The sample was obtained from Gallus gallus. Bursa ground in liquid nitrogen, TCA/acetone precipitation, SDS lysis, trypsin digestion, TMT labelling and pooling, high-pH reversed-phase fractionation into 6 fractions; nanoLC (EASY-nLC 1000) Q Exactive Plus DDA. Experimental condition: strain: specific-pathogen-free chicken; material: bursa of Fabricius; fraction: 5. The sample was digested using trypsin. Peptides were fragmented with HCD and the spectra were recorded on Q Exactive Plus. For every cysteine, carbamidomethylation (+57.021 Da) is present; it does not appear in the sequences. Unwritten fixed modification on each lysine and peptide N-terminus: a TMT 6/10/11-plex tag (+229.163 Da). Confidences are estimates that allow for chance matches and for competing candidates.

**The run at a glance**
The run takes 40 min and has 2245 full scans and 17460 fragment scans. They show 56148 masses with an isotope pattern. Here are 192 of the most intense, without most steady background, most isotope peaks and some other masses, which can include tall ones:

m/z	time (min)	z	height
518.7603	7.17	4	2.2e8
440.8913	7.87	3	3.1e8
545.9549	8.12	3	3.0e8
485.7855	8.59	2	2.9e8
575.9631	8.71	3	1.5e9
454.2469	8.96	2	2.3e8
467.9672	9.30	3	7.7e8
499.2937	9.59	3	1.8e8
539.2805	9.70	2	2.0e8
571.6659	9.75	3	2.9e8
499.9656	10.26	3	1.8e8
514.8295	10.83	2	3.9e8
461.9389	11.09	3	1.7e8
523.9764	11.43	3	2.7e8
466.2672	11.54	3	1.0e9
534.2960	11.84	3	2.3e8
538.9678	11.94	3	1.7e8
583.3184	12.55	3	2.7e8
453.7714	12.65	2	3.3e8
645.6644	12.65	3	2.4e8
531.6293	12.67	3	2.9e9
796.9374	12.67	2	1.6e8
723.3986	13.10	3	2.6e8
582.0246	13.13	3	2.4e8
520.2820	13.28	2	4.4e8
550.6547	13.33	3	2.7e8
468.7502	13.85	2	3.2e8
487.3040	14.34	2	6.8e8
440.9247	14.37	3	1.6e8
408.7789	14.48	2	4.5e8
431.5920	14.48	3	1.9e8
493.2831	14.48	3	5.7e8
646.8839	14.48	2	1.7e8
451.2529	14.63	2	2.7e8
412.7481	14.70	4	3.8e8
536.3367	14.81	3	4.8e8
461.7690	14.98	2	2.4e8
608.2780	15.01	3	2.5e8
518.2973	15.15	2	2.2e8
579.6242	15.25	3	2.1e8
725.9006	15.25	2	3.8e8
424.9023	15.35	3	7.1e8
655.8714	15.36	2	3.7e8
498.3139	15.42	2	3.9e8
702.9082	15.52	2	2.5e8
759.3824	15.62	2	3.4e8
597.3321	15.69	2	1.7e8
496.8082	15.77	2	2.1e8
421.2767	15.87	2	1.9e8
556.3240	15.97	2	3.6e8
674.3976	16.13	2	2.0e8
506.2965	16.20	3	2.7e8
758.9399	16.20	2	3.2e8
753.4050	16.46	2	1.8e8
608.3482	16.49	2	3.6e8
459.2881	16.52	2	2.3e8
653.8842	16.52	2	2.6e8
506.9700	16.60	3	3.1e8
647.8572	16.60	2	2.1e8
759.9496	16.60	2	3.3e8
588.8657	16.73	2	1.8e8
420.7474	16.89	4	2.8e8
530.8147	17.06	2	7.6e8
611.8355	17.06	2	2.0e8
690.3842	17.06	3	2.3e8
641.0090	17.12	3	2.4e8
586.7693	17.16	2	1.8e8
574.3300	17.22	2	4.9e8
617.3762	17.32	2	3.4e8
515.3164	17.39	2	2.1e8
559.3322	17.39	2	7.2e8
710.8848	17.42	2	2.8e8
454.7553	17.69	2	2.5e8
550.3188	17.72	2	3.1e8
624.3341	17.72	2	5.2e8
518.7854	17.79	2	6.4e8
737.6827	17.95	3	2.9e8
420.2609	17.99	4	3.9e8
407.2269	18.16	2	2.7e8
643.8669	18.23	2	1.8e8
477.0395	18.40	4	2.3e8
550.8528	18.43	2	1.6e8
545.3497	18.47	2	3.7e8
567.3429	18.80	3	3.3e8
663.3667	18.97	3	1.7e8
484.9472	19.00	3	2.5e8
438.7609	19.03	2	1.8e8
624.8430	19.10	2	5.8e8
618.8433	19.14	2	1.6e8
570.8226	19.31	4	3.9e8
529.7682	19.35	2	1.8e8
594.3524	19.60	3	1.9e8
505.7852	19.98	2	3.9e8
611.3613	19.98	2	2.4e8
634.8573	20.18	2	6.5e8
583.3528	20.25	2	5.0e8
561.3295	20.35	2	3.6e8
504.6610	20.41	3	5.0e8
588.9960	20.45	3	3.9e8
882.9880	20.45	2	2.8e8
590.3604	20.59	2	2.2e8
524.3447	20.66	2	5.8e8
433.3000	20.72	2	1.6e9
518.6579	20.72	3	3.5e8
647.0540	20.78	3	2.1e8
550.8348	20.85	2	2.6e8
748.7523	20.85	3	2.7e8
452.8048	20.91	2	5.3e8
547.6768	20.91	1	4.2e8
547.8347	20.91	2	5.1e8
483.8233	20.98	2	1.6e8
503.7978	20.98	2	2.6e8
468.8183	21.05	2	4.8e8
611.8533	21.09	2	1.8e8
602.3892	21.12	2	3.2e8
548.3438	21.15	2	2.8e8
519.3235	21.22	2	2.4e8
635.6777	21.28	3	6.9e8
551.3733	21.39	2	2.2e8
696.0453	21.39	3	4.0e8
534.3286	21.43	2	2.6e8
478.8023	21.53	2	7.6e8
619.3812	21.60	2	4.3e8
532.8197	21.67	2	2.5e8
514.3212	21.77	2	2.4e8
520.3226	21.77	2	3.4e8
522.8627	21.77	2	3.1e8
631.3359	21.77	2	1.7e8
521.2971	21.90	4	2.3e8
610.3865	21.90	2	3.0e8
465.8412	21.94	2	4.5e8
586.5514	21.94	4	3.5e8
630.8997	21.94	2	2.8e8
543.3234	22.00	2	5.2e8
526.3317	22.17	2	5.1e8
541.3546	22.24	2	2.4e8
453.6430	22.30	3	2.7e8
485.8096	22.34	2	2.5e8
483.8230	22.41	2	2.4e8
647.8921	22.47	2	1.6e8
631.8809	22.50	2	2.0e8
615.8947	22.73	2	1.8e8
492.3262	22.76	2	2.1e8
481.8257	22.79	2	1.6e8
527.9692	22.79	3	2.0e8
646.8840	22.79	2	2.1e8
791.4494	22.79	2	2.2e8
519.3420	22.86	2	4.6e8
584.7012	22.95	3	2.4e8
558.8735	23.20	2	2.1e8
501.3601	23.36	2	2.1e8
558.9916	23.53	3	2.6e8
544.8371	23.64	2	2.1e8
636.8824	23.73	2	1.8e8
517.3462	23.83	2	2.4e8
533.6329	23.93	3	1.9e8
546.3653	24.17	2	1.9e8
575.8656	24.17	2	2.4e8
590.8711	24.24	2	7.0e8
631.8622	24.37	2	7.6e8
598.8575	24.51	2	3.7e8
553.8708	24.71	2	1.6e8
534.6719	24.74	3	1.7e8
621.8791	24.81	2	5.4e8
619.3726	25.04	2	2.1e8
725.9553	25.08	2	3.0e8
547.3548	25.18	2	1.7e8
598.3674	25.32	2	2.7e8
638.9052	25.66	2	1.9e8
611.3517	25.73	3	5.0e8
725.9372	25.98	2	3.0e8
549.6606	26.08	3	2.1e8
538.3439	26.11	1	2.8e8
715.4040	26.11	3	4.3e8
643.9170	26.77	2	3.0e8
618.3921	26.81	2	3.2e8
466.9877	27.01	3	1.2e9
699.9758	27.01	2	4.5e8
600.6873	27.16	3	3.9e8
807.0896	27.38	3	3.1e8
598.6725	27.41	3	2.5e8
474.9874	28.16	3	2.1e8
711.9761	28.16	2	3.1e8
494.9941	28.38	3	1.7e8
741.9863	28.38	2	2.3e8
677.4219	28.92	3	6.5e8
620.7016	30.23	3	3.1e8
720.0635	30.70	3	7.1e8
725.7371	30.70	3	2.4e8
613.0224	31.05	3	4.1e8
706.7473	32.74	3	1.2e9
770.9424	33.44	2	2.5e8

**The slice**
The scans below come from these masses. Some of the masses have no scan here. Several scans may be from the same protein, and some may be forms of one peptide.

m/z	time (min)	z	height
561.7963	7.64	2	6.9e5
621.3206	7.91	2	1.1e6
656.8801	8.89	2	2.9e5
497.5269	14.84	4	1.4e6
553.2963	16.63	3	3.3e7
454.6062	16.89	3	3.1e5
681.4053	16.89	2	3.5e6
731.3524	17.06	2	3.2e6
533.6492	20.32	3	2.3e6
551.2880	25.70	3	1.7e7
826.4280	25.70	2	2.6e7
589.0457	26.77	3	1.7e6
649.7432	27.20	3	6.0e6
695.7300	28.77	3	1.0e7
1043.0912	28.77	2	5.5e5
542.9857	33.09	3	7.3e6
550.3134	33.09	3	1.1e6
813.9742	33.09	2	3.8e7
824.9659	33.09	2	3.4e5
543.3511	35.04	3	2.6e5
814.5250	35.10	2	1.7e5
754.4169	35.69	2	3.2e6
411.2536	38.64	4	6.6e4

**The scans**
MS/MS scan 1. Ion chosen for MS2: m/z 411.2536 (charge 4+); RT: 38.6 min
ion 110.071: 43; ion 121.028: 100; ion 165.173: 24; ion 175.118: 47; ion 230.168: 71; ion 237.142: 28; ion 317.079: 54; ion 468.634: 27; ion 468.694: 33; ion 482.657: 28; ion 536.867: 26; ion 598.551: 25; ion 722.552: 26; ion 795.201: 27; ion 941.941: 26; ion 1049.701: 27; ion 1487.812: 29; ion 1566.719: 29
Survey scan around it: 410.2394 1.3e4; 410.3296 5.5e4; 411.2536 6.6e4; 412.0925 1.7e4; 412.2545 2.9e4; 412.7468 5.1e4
Peptide call: unknown

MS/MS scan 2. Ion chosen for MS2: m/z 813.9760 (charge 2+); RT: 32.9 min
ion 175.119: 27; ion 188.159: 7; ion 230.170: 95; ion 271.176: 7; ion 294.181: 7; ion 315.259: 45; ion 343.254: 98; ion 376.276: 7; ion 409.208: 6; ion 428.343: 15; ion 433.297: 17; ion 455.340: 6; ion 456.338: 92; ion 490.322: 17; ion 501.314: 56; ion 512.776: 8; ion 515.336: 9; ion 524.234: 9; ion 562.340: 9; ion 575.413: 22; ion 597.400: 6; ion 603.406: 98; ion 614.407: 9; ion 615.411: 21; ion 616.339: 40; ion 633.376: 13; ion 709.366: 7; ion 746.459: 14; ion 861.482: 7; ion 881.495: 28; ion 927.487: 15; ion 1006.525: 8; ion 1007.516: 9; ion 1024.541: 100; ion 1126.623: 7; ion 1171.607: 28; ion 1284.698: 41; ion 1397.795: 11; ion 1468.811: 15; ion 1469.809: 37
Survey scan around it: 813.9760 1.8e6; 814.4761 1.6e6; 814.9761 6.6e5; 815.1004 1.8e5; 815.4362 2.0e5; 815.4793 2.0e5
Peptide call: LLFPPVDDNVLR - 0.99
Annotated peaks: [(175.119, "y(1)"), (501.314, "y(4)"), (616.339, "y(5)"), (927.487, "y(8)"), (1024.541, "y(9)"), (512.776, "y(9)^2"), (1171.607, "y(10)"), (1284.698, "y(11)"), (343.254, "b(1)"), (456.338, "b(2)"), (603.406, "b(3)"), (1126.623, "b(8)"), (271.176, "y(2)-NH3"), (1006.525, "y(9)-H2O"), (1007.516, "y(9)-NH3"), (315.259, "a(1)"), (428.343, "a(2)"), (575.413, "a(3)"), (294.181, "internal PPV"), (409.208, "internal PPVD"), (524.234, "internal PPVDD"), (230.170, "cleaved tag")]

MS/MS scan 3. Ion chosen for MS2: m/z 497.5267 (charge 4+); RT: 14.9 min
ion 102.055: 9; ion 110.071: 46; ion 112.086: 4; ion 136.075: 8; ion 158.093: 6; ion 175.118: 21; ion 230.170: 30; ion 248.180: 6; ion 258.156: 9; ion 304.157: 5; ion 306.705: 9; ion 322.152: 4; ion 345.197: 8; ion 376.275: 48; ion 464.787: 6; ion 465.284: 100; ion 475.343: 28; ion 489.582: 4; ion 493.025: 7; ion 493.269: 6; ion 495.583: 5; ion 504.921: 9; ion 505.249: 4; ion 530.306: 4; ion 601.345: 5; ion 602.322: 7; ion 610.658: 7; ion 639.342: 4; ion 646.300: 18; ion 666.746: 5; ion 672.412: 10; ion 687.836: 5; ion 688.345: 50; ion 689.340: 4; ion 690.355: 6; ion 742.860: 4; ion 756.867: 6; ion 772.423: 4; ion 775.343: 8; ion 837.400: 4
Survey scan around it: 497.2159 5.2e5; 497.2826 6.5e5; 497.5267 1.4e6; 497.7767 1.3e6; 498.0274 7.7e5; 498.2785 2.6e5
Peptide call: DWDEAKGDHVK - 0.99
Annotated peaks: [(376.275, "y(1)"), (475.343, "y(2)"), (306.705, "y(3)^2"), (345.197, "b(1)"), (646.300, "b(3)"), (775.343, "b(4)"), (602.322, "b(6)^2"), (688.345, "b(8)^2"), (756.867, "b(9)^2"), (504.921, "b(9)^3"), (493.025, "prec-H2O^4"), (493.269, "prec-NH3^4"), (601.345, "internal AKGD"), (102.055, "immonium E"), (110.071, "immonium H"), (230.170, "cleaved tag")]

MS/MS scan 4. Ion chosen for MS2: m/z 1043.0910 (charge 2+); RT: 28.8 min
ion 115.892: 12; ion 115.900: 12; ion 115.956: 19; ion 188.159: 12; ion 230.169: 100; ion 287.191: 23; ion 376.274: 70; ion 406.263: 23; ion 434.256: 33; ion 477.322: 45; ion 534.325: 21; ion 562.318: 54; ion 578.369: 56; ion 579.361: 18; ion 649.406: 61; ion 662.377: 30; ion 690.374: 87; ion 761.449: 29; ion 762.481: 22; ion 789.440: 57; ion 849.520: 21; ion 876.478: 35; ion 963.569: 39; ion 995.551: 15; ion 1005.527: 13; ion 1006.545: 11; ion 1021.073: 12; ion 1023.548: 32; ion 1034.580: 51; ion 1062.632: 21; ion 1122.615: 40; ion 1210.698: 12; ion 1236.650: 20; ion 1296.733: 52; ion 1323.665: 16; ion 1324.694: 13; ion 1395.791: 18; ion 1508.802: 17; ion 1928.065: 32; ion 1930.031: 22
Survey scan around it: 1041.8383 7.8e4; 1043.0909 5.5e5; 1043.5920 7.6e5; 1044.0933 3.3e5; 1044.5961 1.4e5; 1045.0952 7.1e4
Peptide call: GFQQVSFVNSIATTK - 0.99
Annotated peaks: [(376.274, "y(1)"), (477.322, "y(2)"), (578.369, "y(3)"), (649.406, "y(4)"), (762.481, "y(5)"), (849.520, "y(6)"), (963.569, "y(7)"), (1062.632, "y(8)"), (1296.733, "y(10)"), (1395.791, "y(11)"), (287.191, "b(1)"), (434.256, "b(2)"), (562.318, "b(3)"), (690.374, "b(4)"), (789.440, "b(5)"), (876.478, "b(6)"), (1023.548, "b(7)"), (1122.615, "b(8)"), (1236.650, "b(9)"), (1323.665, "b(10)"), (1005.527, "b(7)-H2O"), (406.263, "a(2)"), (534.325, "a(3)"), (662.377, "a(4)"), (761.449, "a(5)"), (995.551, "a(7)"), (1034.580, "prec-NH3^2"), (230.169, "cleaved tag")]

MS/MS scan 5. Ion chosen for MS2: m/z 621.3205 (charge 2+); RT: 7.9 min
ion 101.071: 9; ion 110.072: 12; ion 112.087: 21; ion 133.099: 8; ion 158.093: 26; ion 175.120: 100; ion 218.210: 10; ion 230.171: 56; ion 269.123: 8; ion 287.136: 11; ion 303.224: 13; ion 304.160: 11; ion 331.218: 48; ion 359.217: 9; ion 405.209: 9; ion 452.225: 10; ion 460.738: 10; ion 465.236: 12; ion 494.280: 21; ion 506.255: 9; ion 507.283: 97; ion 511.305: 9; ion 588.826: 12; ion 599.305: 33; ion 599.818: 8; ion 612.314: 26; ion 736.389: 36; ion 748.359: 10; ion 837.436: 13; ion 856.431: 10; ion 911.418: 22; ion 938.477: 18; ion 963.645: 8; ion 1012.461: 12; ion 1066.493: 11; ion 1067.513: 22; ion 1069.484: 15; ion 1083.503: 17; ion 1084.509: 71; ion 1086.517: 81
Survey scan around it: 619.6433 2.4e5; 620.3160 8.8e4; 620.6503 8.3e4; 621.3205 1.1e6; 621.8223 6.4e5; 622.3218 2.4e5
Peptide call: TYQNTTER - 0.99
Annotated peaks: [(175.120, "y(1)"), (304.160, "y(2)"), (405.209, "y(3)"), (506.255, "y(4)"), (748.359, "y(6)"), (911.418, "y(7)"), (331.218, "b(1)"), (494.280, "b(2)"), (736.389, "b(4)"), (837.436, "b(5)"), (938.477, "b(6)"), (1067.513, "b(7)"), (158.093, "y(1)-NH3"), (287.136, "y(2)-NH3"), (303.224, "a(1)"), (612.314, "prec-H2O^2"), (101.071, "immonium Q"), (112.087, "immonium R-NH3"), (230.171, "cleaved tag")]

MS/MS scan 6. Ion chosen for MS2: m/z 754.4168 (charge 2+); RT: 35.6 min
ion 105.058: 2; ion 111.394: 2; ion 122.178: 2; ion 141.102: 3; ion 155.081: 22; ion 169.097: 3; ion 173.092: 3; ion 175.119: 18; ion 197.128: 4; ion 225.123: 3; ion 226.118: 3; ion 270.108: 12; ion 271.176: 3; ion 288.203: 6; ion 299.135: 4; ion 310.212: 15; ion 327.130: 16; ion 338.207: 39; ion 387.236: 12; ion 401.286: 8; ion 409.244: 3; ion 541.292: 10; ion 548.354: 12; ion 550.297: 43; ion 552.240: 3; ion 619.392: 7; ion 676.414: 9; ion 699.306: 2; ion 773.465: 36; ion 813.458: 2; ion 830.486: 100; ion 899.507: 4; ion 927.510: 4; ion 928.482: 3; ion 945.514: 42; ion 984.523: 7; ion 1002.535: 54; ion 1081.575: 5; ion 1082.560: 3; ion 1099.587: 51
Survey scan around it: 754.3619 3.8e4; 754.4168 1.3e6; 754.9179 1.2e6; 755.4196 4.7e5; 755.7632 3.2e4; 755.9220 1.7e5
Peptide call: no confident match

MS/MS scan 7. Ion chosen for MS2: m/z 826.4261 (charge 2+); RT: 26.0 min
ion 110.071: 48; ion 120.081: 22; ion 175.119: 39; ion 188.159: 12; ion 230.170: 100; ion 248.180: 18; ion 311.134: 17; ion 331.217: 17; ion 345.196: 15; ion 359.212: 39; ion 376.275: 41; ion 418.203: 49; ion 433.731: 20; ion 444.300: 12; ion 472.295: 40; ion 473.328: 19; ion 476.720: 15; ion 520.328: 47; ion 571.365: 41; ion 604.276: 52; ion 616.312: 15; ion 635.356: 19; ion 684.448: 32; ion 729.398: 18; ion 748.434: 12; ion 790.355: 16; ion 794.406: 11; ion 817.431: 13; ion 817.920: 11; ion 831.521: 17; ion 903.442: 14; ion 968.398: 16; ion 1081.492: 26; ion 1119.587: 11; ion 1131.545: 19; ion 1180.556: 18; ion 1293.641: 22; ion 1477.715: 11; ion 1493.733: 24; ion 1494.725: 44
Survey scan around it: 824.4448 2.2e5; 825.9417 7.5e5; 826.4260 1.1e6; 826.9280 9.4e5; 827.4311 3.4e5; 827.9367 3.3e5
Peptide call: ELVLFSNSDNER - 0.99
Annotated peaks: [(175.119, "y(1)"), (418.203, "y(3)"), (968.398, "y(8)"), (1081.492, "y(9)"), (1180.556, "y(10)"), (1293.641, "y(11)"), (359.212, "b(1)"), (472.295, "b(2)"), (571.365, "b(3)"), (684.448, "b(4)"), (831.521, "b(5)"), (331.217, "a(1)"), (444.300, "a(2)"), (817.920, "prec-NH3^2"), (120.081, "immonium F"), (230.170, "cleaved tag")]

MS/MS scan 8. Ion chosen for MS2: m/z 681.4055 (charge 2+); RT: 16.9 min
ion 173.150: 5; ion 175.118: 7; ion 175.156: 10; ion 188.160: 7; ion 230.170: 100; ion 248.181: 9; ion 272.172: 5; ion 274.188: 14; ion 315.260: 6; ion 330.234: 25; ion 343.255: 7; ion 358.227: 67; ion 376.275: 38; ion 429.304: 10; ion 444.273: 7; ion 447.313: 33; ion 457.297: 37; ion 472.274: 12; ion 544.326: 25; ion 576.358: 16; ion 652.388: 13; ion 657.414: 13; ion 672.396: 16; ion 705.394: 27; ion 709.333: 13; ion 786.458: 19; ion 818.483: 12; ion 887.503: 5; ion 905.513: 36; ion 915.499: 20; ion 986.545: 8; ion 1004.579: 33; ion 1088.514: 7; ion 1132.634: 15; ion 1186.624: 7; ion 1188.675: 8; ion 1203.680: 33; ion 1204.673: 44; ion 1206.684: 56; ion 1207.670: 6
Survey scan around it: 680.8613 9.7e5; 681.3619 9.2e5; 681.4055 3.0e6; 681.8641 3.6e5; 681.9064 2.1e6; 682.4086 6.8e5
Peptide call: QVSIEEAK - 0.99
Annotated peaks: [(376.275, "y(1)"), (447.313, "y(2)"), (576.358, "y(3)"), (705.394, "y(4)"), (818.483, "y(5)"), (905.513, "y(6)"), (1004.579, "y(7)"), (358.227, "b(1)"), (457.297, "b(2)"), (544.326, "b(3)"), (657.414, "b(4)"), (786.458, "b(5)"), (915.499, "b(6)"), (986.545, "b(7)"), (887.503, "y(6)-H2O"), (330.234, "a(1)"), (429.304, "a(2)"), (672.396, "prec-H2O^2"), (230.170, "cleaved tag")]

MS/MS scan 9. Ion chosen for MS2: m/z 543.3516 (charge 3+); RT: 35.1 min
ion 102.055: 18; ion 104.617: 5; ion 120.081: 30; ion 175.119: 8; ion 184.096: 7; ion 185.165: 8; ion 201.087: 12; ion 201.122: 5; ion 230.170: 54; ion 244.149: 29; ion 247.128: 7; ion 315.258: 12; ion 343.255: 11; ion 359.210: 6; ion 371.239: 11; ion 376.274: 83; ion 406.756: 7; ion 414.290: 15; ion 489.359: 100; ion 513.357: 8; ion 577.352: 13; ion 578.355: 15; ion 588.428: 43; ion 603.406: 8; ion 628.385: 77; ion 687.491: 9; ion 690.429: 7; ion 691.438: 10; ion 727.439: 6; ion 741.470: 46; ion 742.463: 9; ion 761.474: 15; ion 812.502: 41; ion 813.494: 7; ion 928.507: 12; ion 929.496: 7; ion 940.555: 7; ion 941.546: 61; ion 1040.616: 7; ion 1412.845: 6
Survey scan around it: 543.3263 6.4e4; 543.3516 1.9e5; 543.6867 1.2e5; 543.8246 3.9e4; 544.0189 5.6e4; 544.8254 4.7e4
Peptide call: LAVDLAEVVIK - 0.99
Annotated peaks: [(376.274, "y(1)"), (489.359, "y(2)"), (588.428, "y(3)"), (687.491, "y(4)"), (343.255, "b(1)"), (414.290, "b(2)"), (513.357, "b(3)"), (628.385, "b(4)"), (741.470, "b(5)"), (812.502, "b(6)"), (941.546, "b(7)"), (1040.616, "b(8)"), (315.258, "a(1)"), (201.087, "internal AE"), (102.055, "immonium E"), (230.170, "cleaved tag")]

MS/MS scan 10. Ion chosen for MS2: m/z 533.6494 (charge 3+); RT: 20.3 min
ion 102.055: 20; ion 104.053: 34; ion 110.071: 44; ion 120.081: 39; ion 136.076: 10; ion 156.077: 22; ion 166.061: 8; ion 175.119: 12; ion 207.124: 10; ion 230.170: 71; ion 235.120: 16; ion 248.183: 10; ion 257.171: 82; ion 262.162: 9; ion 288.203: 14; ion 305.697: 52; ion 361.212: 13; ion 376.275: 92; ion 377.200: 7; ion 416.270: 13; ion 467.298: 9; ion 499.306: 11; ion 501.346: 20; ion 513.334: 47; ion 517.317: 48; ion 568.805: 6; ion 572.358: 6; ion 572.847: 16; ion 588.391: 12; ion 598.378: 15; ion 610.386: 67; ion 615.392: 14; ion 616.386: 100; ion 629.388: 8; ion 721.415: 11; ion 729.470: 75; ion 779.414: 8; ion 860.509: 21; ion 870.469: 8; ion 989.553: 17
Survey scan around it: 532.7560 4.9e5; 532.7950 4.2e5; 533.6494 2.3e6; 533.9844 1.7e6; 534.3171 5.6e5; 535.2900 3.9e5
Peptide call: SVTVIMEPHK - 0.99
Annotated peaks: [(376.275, "y(1)"), (513.334, "y(2)"), (257.171, "y(2)^2"), (610.386, "y(3)"), (305.697, "y(3)^2"), (870.469, "y(5)"), (416.270, "b(2)"), (517.317, "b(3)"), (616.386, "b(4)"), (729.470, "b(5)"), (860.509, "b(6)"), (989.553, "b(7)"), (721.415, "y(4)-H2O"), (361.212, "y(4)-H2O^2"), (499.306, "b(3)-H2O"), (598.378, "b(4)-H2O"), (588.391, "a(4)"), (207.124, "internal PH-CO"), (235.120, "internal PH"), (102.055, "immonium E"), (104.053, "immonium M"), (110.071, "immonium H"), (230.170, "cleaved tag")]

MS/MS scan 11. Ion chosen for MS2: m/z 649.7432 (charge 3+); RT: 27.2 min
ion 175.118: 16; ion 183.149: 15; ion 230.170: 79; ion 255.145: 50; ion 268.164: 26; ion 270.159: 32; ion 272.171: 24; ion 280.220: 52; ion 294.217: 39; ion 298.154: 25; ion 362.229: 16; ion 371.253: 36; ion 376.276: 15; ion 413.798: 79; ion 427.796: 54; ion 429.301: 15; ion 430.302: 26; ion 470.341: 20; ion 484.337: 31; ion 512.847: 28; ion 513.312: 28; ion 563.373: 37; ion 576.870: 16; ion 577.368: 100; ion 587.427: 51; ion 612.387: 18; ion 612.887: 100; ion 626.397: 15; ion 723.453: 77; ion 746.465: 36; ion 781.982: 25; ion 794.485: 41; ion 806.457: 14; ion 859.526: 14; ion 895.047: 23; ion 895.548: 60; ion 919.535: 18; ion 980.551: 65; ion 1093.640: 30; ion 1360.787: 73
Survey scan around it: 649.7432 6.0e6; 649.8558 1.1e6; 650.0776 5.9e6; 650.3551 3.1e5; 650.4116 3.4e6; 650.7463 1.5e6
Peptide call: KPGLLGEAPLGALPR - 0.99
Annotated peaks: [(175.118, "y(1)"), (272.171, "y(2)"), (513.312, "y(5)"), (626.397, "y(6)"), (723.453, "y(7)"), (362.229, "y(7)^2"), (794.485, "y(8)"), (980.551, "y(10)"), (1093.640, "y(11)"), (1360.787, "y(14)"), (587.427, "b(1)"), (294.217, "b(1)^2"), (371.253, "b(3)^2"), (427.796, "b(4)^2"), (484.337, "b(5)^2"), (512.847, "b(6)^2"), (577.368, "b(7)^2"), (612.887, "b(8)^2"), (746.465, "b(11)^2"), (781.982, "b(12)^2"), (255.145, "y(2)-NH3"), (268.164, "internal PGL"), (230.170, "cleaved tag")]

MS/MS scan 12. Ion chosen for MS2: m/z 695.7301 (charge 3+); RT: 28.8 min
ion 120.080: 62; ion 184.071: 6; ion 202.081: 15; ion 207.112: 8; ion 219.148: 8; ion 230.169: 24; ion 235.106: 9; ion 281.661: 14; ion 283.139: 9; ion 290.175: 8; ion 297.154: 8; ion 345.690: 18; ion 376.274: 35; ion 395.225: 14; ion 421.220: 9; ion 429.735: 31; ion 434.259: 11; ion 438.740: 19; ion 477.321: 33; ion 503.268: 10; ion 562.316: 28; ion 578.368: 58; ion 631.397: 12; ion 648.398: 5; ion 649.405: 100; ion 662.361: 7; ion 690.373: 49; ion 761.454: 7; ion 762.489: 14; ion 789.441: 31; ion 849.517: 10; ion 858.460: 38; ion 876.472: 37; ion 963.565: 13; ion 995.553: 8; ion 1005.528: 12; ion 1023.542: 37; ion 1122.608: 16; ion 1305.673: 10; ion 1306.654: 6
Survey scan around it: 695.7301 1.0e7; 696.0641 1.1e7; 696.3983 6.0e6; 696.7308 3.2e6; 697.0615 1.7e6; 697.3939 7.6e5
Same neutral mass as scan 4, at another charge and at about the same time. Recurring here: scan 4's b(8), y(1), y(2), y(3), y(4), y(5), y(6) and y(7).
Peptide call: GFQQVSFVNSIATTK - 0.99
Annotated peaks: [(376.274, "y(1)"), (477.321, "y(2)"), (578.368, "y(3)"), (649.405, "y(4)"), (762.489, "y(5)"), (849.517, "y(6)"), (963.565, "y(7)"), (434.259, "b(2)"), (562.316, "b(3)"), (690.373, "b(4)"), (789.441, "b(5)"), (876.472, "b(6)"), (1023.542, "b(7)"), (1122.608, "b(8)"), (631.397, "y(4)-H2O"), (858.460, "b(6)-H2O"), (1005.528, "b(7)-H2O"), (1305.673, "b(10)-H2O"), (1306.654, "b(10)-NH3"), (184.071, "internal NS-H2O"), (202.081, "internal NS"), (207.112, "internal SF-CO"), (235.106, "internal SF"), (120.080, "immonium F"), (230.169, "cleaved tag")]

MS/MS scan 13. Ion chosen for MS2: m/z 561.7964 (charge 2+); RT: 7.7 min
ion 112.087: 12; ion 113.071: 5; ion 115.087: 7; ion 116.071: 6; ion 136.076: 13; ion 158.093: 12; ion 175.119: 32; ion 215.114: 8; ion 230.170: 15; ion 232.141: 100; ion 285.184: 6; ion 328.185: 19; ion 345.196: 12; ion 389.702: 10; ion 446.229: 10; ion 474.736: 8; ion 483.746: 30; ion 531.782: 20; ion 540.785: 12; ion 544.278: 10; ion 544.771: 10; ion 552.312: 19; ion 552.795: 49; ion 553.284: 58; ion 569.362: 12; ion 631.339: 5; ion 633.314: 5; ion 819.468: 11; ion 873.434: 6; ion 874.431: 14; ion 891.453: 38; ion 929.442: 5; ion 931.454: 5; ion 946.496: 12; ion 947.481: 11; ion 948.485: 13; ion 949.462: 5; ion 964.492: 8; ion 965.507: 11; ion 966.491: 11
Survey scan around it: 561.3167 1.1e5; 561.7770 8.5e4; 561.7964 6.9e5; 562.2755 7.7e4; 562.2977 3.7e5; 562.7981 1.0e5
Peptide call: DRFQDGR - 0.65
Annotated peaks: [(175.119, "y(1)"), (232.141, "y(2)"), (389.702, "y(6)^2"), (345.196, "b(1)"), (891.453, "b(5)"), (446.229, "b(5)^2"), (948.485, "b(6)"), (474.736, "b(6)^2"), (158.093, "y(1)-NH3"), (215.114, "y(2)-NH3"), (631.339, "b(3)-NH3"), (873.434, "b(5)-H2O"), (874.431, "b(5)-NH3"), (931.454, "b(6)-NH3"), (552.795, "prec-H2O^2"), (553.284, "prec-NH3^2"), (112.087, "immonium R-NH3"), (230.170, "cleaved tag")]

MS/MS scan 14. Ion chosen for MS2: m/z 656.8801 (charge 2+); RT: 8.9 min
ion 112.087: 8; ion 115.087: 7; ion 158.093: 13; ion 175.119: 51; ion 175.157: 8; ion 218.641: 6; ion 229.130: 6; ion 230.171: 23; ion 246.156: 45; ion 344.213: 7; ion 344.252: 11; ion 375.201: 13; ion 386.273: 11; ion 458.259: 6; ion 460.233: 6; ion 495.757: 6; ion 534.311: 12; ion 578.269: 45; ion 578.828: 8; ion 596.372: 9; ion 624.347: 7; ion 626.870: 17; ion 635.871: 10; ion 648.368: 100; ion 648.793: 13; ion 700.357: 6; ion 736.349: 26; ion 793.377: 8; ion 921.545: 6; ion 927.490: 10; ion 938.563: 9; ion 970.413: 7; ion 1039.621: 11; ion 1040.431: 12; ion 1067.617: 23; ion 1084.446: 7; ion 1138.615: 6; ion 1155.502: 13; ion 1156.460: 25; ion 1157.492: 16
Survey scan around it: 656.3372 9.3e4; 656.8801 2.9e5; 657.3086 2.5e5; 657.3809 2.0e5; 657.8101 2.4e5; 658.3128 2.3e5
Peptide call: RQVPVEEAR - 0.99
Annotated peaks: [(175.119, "y(1)"), (246.156, "y(2)"), (375.201, "y(3)"), (700.357, "y(6)"), (927.490, "y(8)"), (386.273, "b(1)"), (938.563, "b(6)"), (1067.617, "b(7)"), (534.311, "b(7)^2"), (158.093, "y(1)-NH3"), (229.130, "y(2)-NH3"), (596.372, "b(3)-NH3"), (921.545, "b(6)-NH3"), (648.368, "prec-NH3^2"), (112.087, "immonium R-NH3"), (230.171, "cleaved tag")]

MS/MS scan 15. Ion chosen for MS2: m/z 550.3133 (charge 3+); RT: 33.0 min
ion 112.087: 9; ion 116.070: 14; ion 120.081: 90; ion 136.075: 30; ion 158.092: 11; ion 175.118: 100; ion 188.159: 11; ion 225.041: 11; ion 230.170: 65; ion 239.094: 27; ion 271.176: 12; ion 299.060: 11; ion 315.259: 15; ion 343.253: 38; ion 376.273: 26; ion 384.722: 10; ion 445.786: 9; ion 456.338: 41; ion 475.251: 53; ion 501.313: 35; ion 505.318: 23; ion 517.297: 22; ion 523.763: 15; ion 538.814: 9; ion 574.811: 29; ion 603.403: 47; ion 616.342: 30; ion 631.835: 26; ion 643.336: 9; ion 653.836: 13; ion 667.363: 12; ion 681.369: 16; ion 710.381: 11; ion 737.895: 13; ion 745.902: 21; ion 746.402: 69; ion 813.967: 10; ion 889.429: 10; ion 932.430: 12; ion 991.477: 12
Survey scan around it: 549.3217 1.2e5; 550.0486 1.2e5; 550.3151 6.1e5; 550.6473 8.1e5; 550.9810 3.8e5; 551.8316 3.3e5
Relative to scan 2, this peptide measures about 21.98 Da heavier. The peaks in common include scan 2's b(1), b(2), b(3), y(1), y(4) and y(5). Moved by the same mass, divided by the ion's charge: that scan's y(9)^2 to 523.763.
Peptide call: LLFPPVDDNVLR with a sodium ion in place of a proton (+21.982 Da) (unlocalised) - 0.90
Annotated peaks: [(175.118, "y(1)"), (501.313, "y(4)"), (616.342, "y(5)"), (523.763, "y(9)^2"), (653.836, "y(11)^2"), (343.253, "b(1)"), (456.338, "b(2)"), (603.403, "b(3)"), (158.092, "y(1)-NH3"), (271.176, "y(2)-NH3"), (932.430, "y(8)-NH3"), (315.259, "a(1)"), (112.087, "immonium R-NH3"), (120.081, "immonium F"), (230.170, "cleaved tag")]

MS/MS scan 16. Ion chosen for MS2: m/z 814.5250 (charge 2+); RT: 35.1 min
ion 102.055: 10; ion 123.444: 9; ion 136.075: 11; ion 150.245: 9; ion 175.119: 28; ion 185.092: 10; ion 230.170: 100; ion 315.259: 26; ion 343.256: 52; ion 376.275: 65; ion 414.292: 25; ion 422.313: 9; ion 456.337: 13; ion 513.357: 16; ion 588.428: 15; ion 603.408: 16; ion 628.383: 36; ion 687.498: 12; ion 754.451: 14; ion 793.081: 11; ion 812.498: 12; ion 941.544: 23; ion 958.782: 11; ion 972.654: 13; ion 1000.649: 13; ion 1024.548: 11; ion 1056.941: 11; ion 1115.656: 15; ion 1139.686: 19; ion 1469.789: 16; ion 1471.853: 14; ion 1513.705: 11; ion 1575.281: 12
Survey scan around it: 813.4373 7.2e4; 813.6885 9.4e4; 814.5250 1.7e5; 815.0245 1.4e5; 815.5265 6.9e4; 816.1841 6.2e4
Same neutral mass as scan 9, in a different charge state and at about the same time. Recurring here: scan 9's b(2), b(3), b(4), b(6), b(7), y(1), y(3) and y(4).
Peptide call: LAVDLAEVVIK - 0.99
Annotated peaks: [(376.275, "y(1)"), (588.428, "y(3)"), (687.498, "y(4)"), (1000.649, "y(7)"), (343.256, "b(1)"), (414.292, "b(2)"), (513.357, "b(3)"), (628.383, "b(4)"), (812.498, "b(6)"), (941.544, "b(7)"), (1139.686, "b(9)"), (315.259, "a(1)"), (102.055, "immonium E"), (230.170, "cleaved tag")]

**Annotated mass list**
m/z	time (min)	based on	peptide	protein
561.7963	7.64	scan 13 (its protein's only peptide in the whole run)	DRFQDGR (uncertain)	FAM103A1, if the peptide is right (rests on one peptide)
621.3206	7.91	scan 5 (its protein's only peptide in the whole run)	TYQNTTER	PALMD (rests on one peptide)
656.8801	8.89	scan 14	RQVPVEEAR	RALB
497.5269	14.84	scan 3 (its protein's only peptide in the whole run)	DWDEAKGDHVK	YRK (rests on one peptide)
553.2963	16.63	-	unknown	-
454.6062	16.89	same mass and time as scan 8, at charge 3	QVSIEEAK	a variant or close relative of RALB
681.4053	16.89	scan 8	QVSIEEAK	a variant or close relative of RALB
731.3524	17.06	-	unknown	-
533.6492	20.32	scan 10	SVTVIMEPHK	TRRAP
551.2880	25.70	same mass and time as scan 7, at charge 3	ELVLFSNSDNER	TOP2A
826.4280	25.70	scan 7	ELVLFSNSDNER	TOP2A
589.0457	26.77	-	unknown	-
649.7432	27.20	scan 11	KPGLLGEAPLGALPR	Ribonucleoprotein, PTB binding 1 (A0A8V0XCX2)
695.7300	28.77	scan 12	GFQQVSFVNSIATTK	TOP2A
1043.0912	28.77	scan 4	GFQQVSFVNSIATTK	TOP2A
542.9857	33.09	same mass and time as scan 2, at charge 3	LLFPPVDDNVLR	TOP2A
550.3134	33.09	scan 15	LLFPPVDDNVLR with a sodium ion in place of a proton (+21.982 Da) (unlocalised)	TOP2A
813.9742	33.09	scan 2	LLFPPVDDNVLR	TOP2A
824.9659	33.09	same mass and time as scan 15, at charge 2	LLFPPVDDNVLR with a sodium ion in place of a proton (+21.982 Da); the site is not settled	TOP2A
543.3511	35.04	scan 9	LAVDLAEVVIK	TRRAP
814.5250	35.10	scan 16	LAVDLAEVVIK	TRRAP
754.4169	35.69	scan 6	unknown	-
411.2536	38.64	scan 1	unknown	-

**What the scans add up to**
- Scans 2, 4, 7, 12 and 15: 3 peptides of DNA topoisomerase 2-alpha (TOP2A, O42130). These scans cover residues 308-322, 703-714 and 817-828 of its 1553 residues.
- Scans 8 and 14: 2 peptides of small monomeric GTPase (RALB, A0A8V0Z8K5) or of its close relatives.
- Scans 9, 10 and 16: 2 peptides of Transformation/transcription domain associated protein (TRRAP, A0A8V0ZNI1). These scans cover residues 1262-1271 and 1975-1985 of its 3855 residues.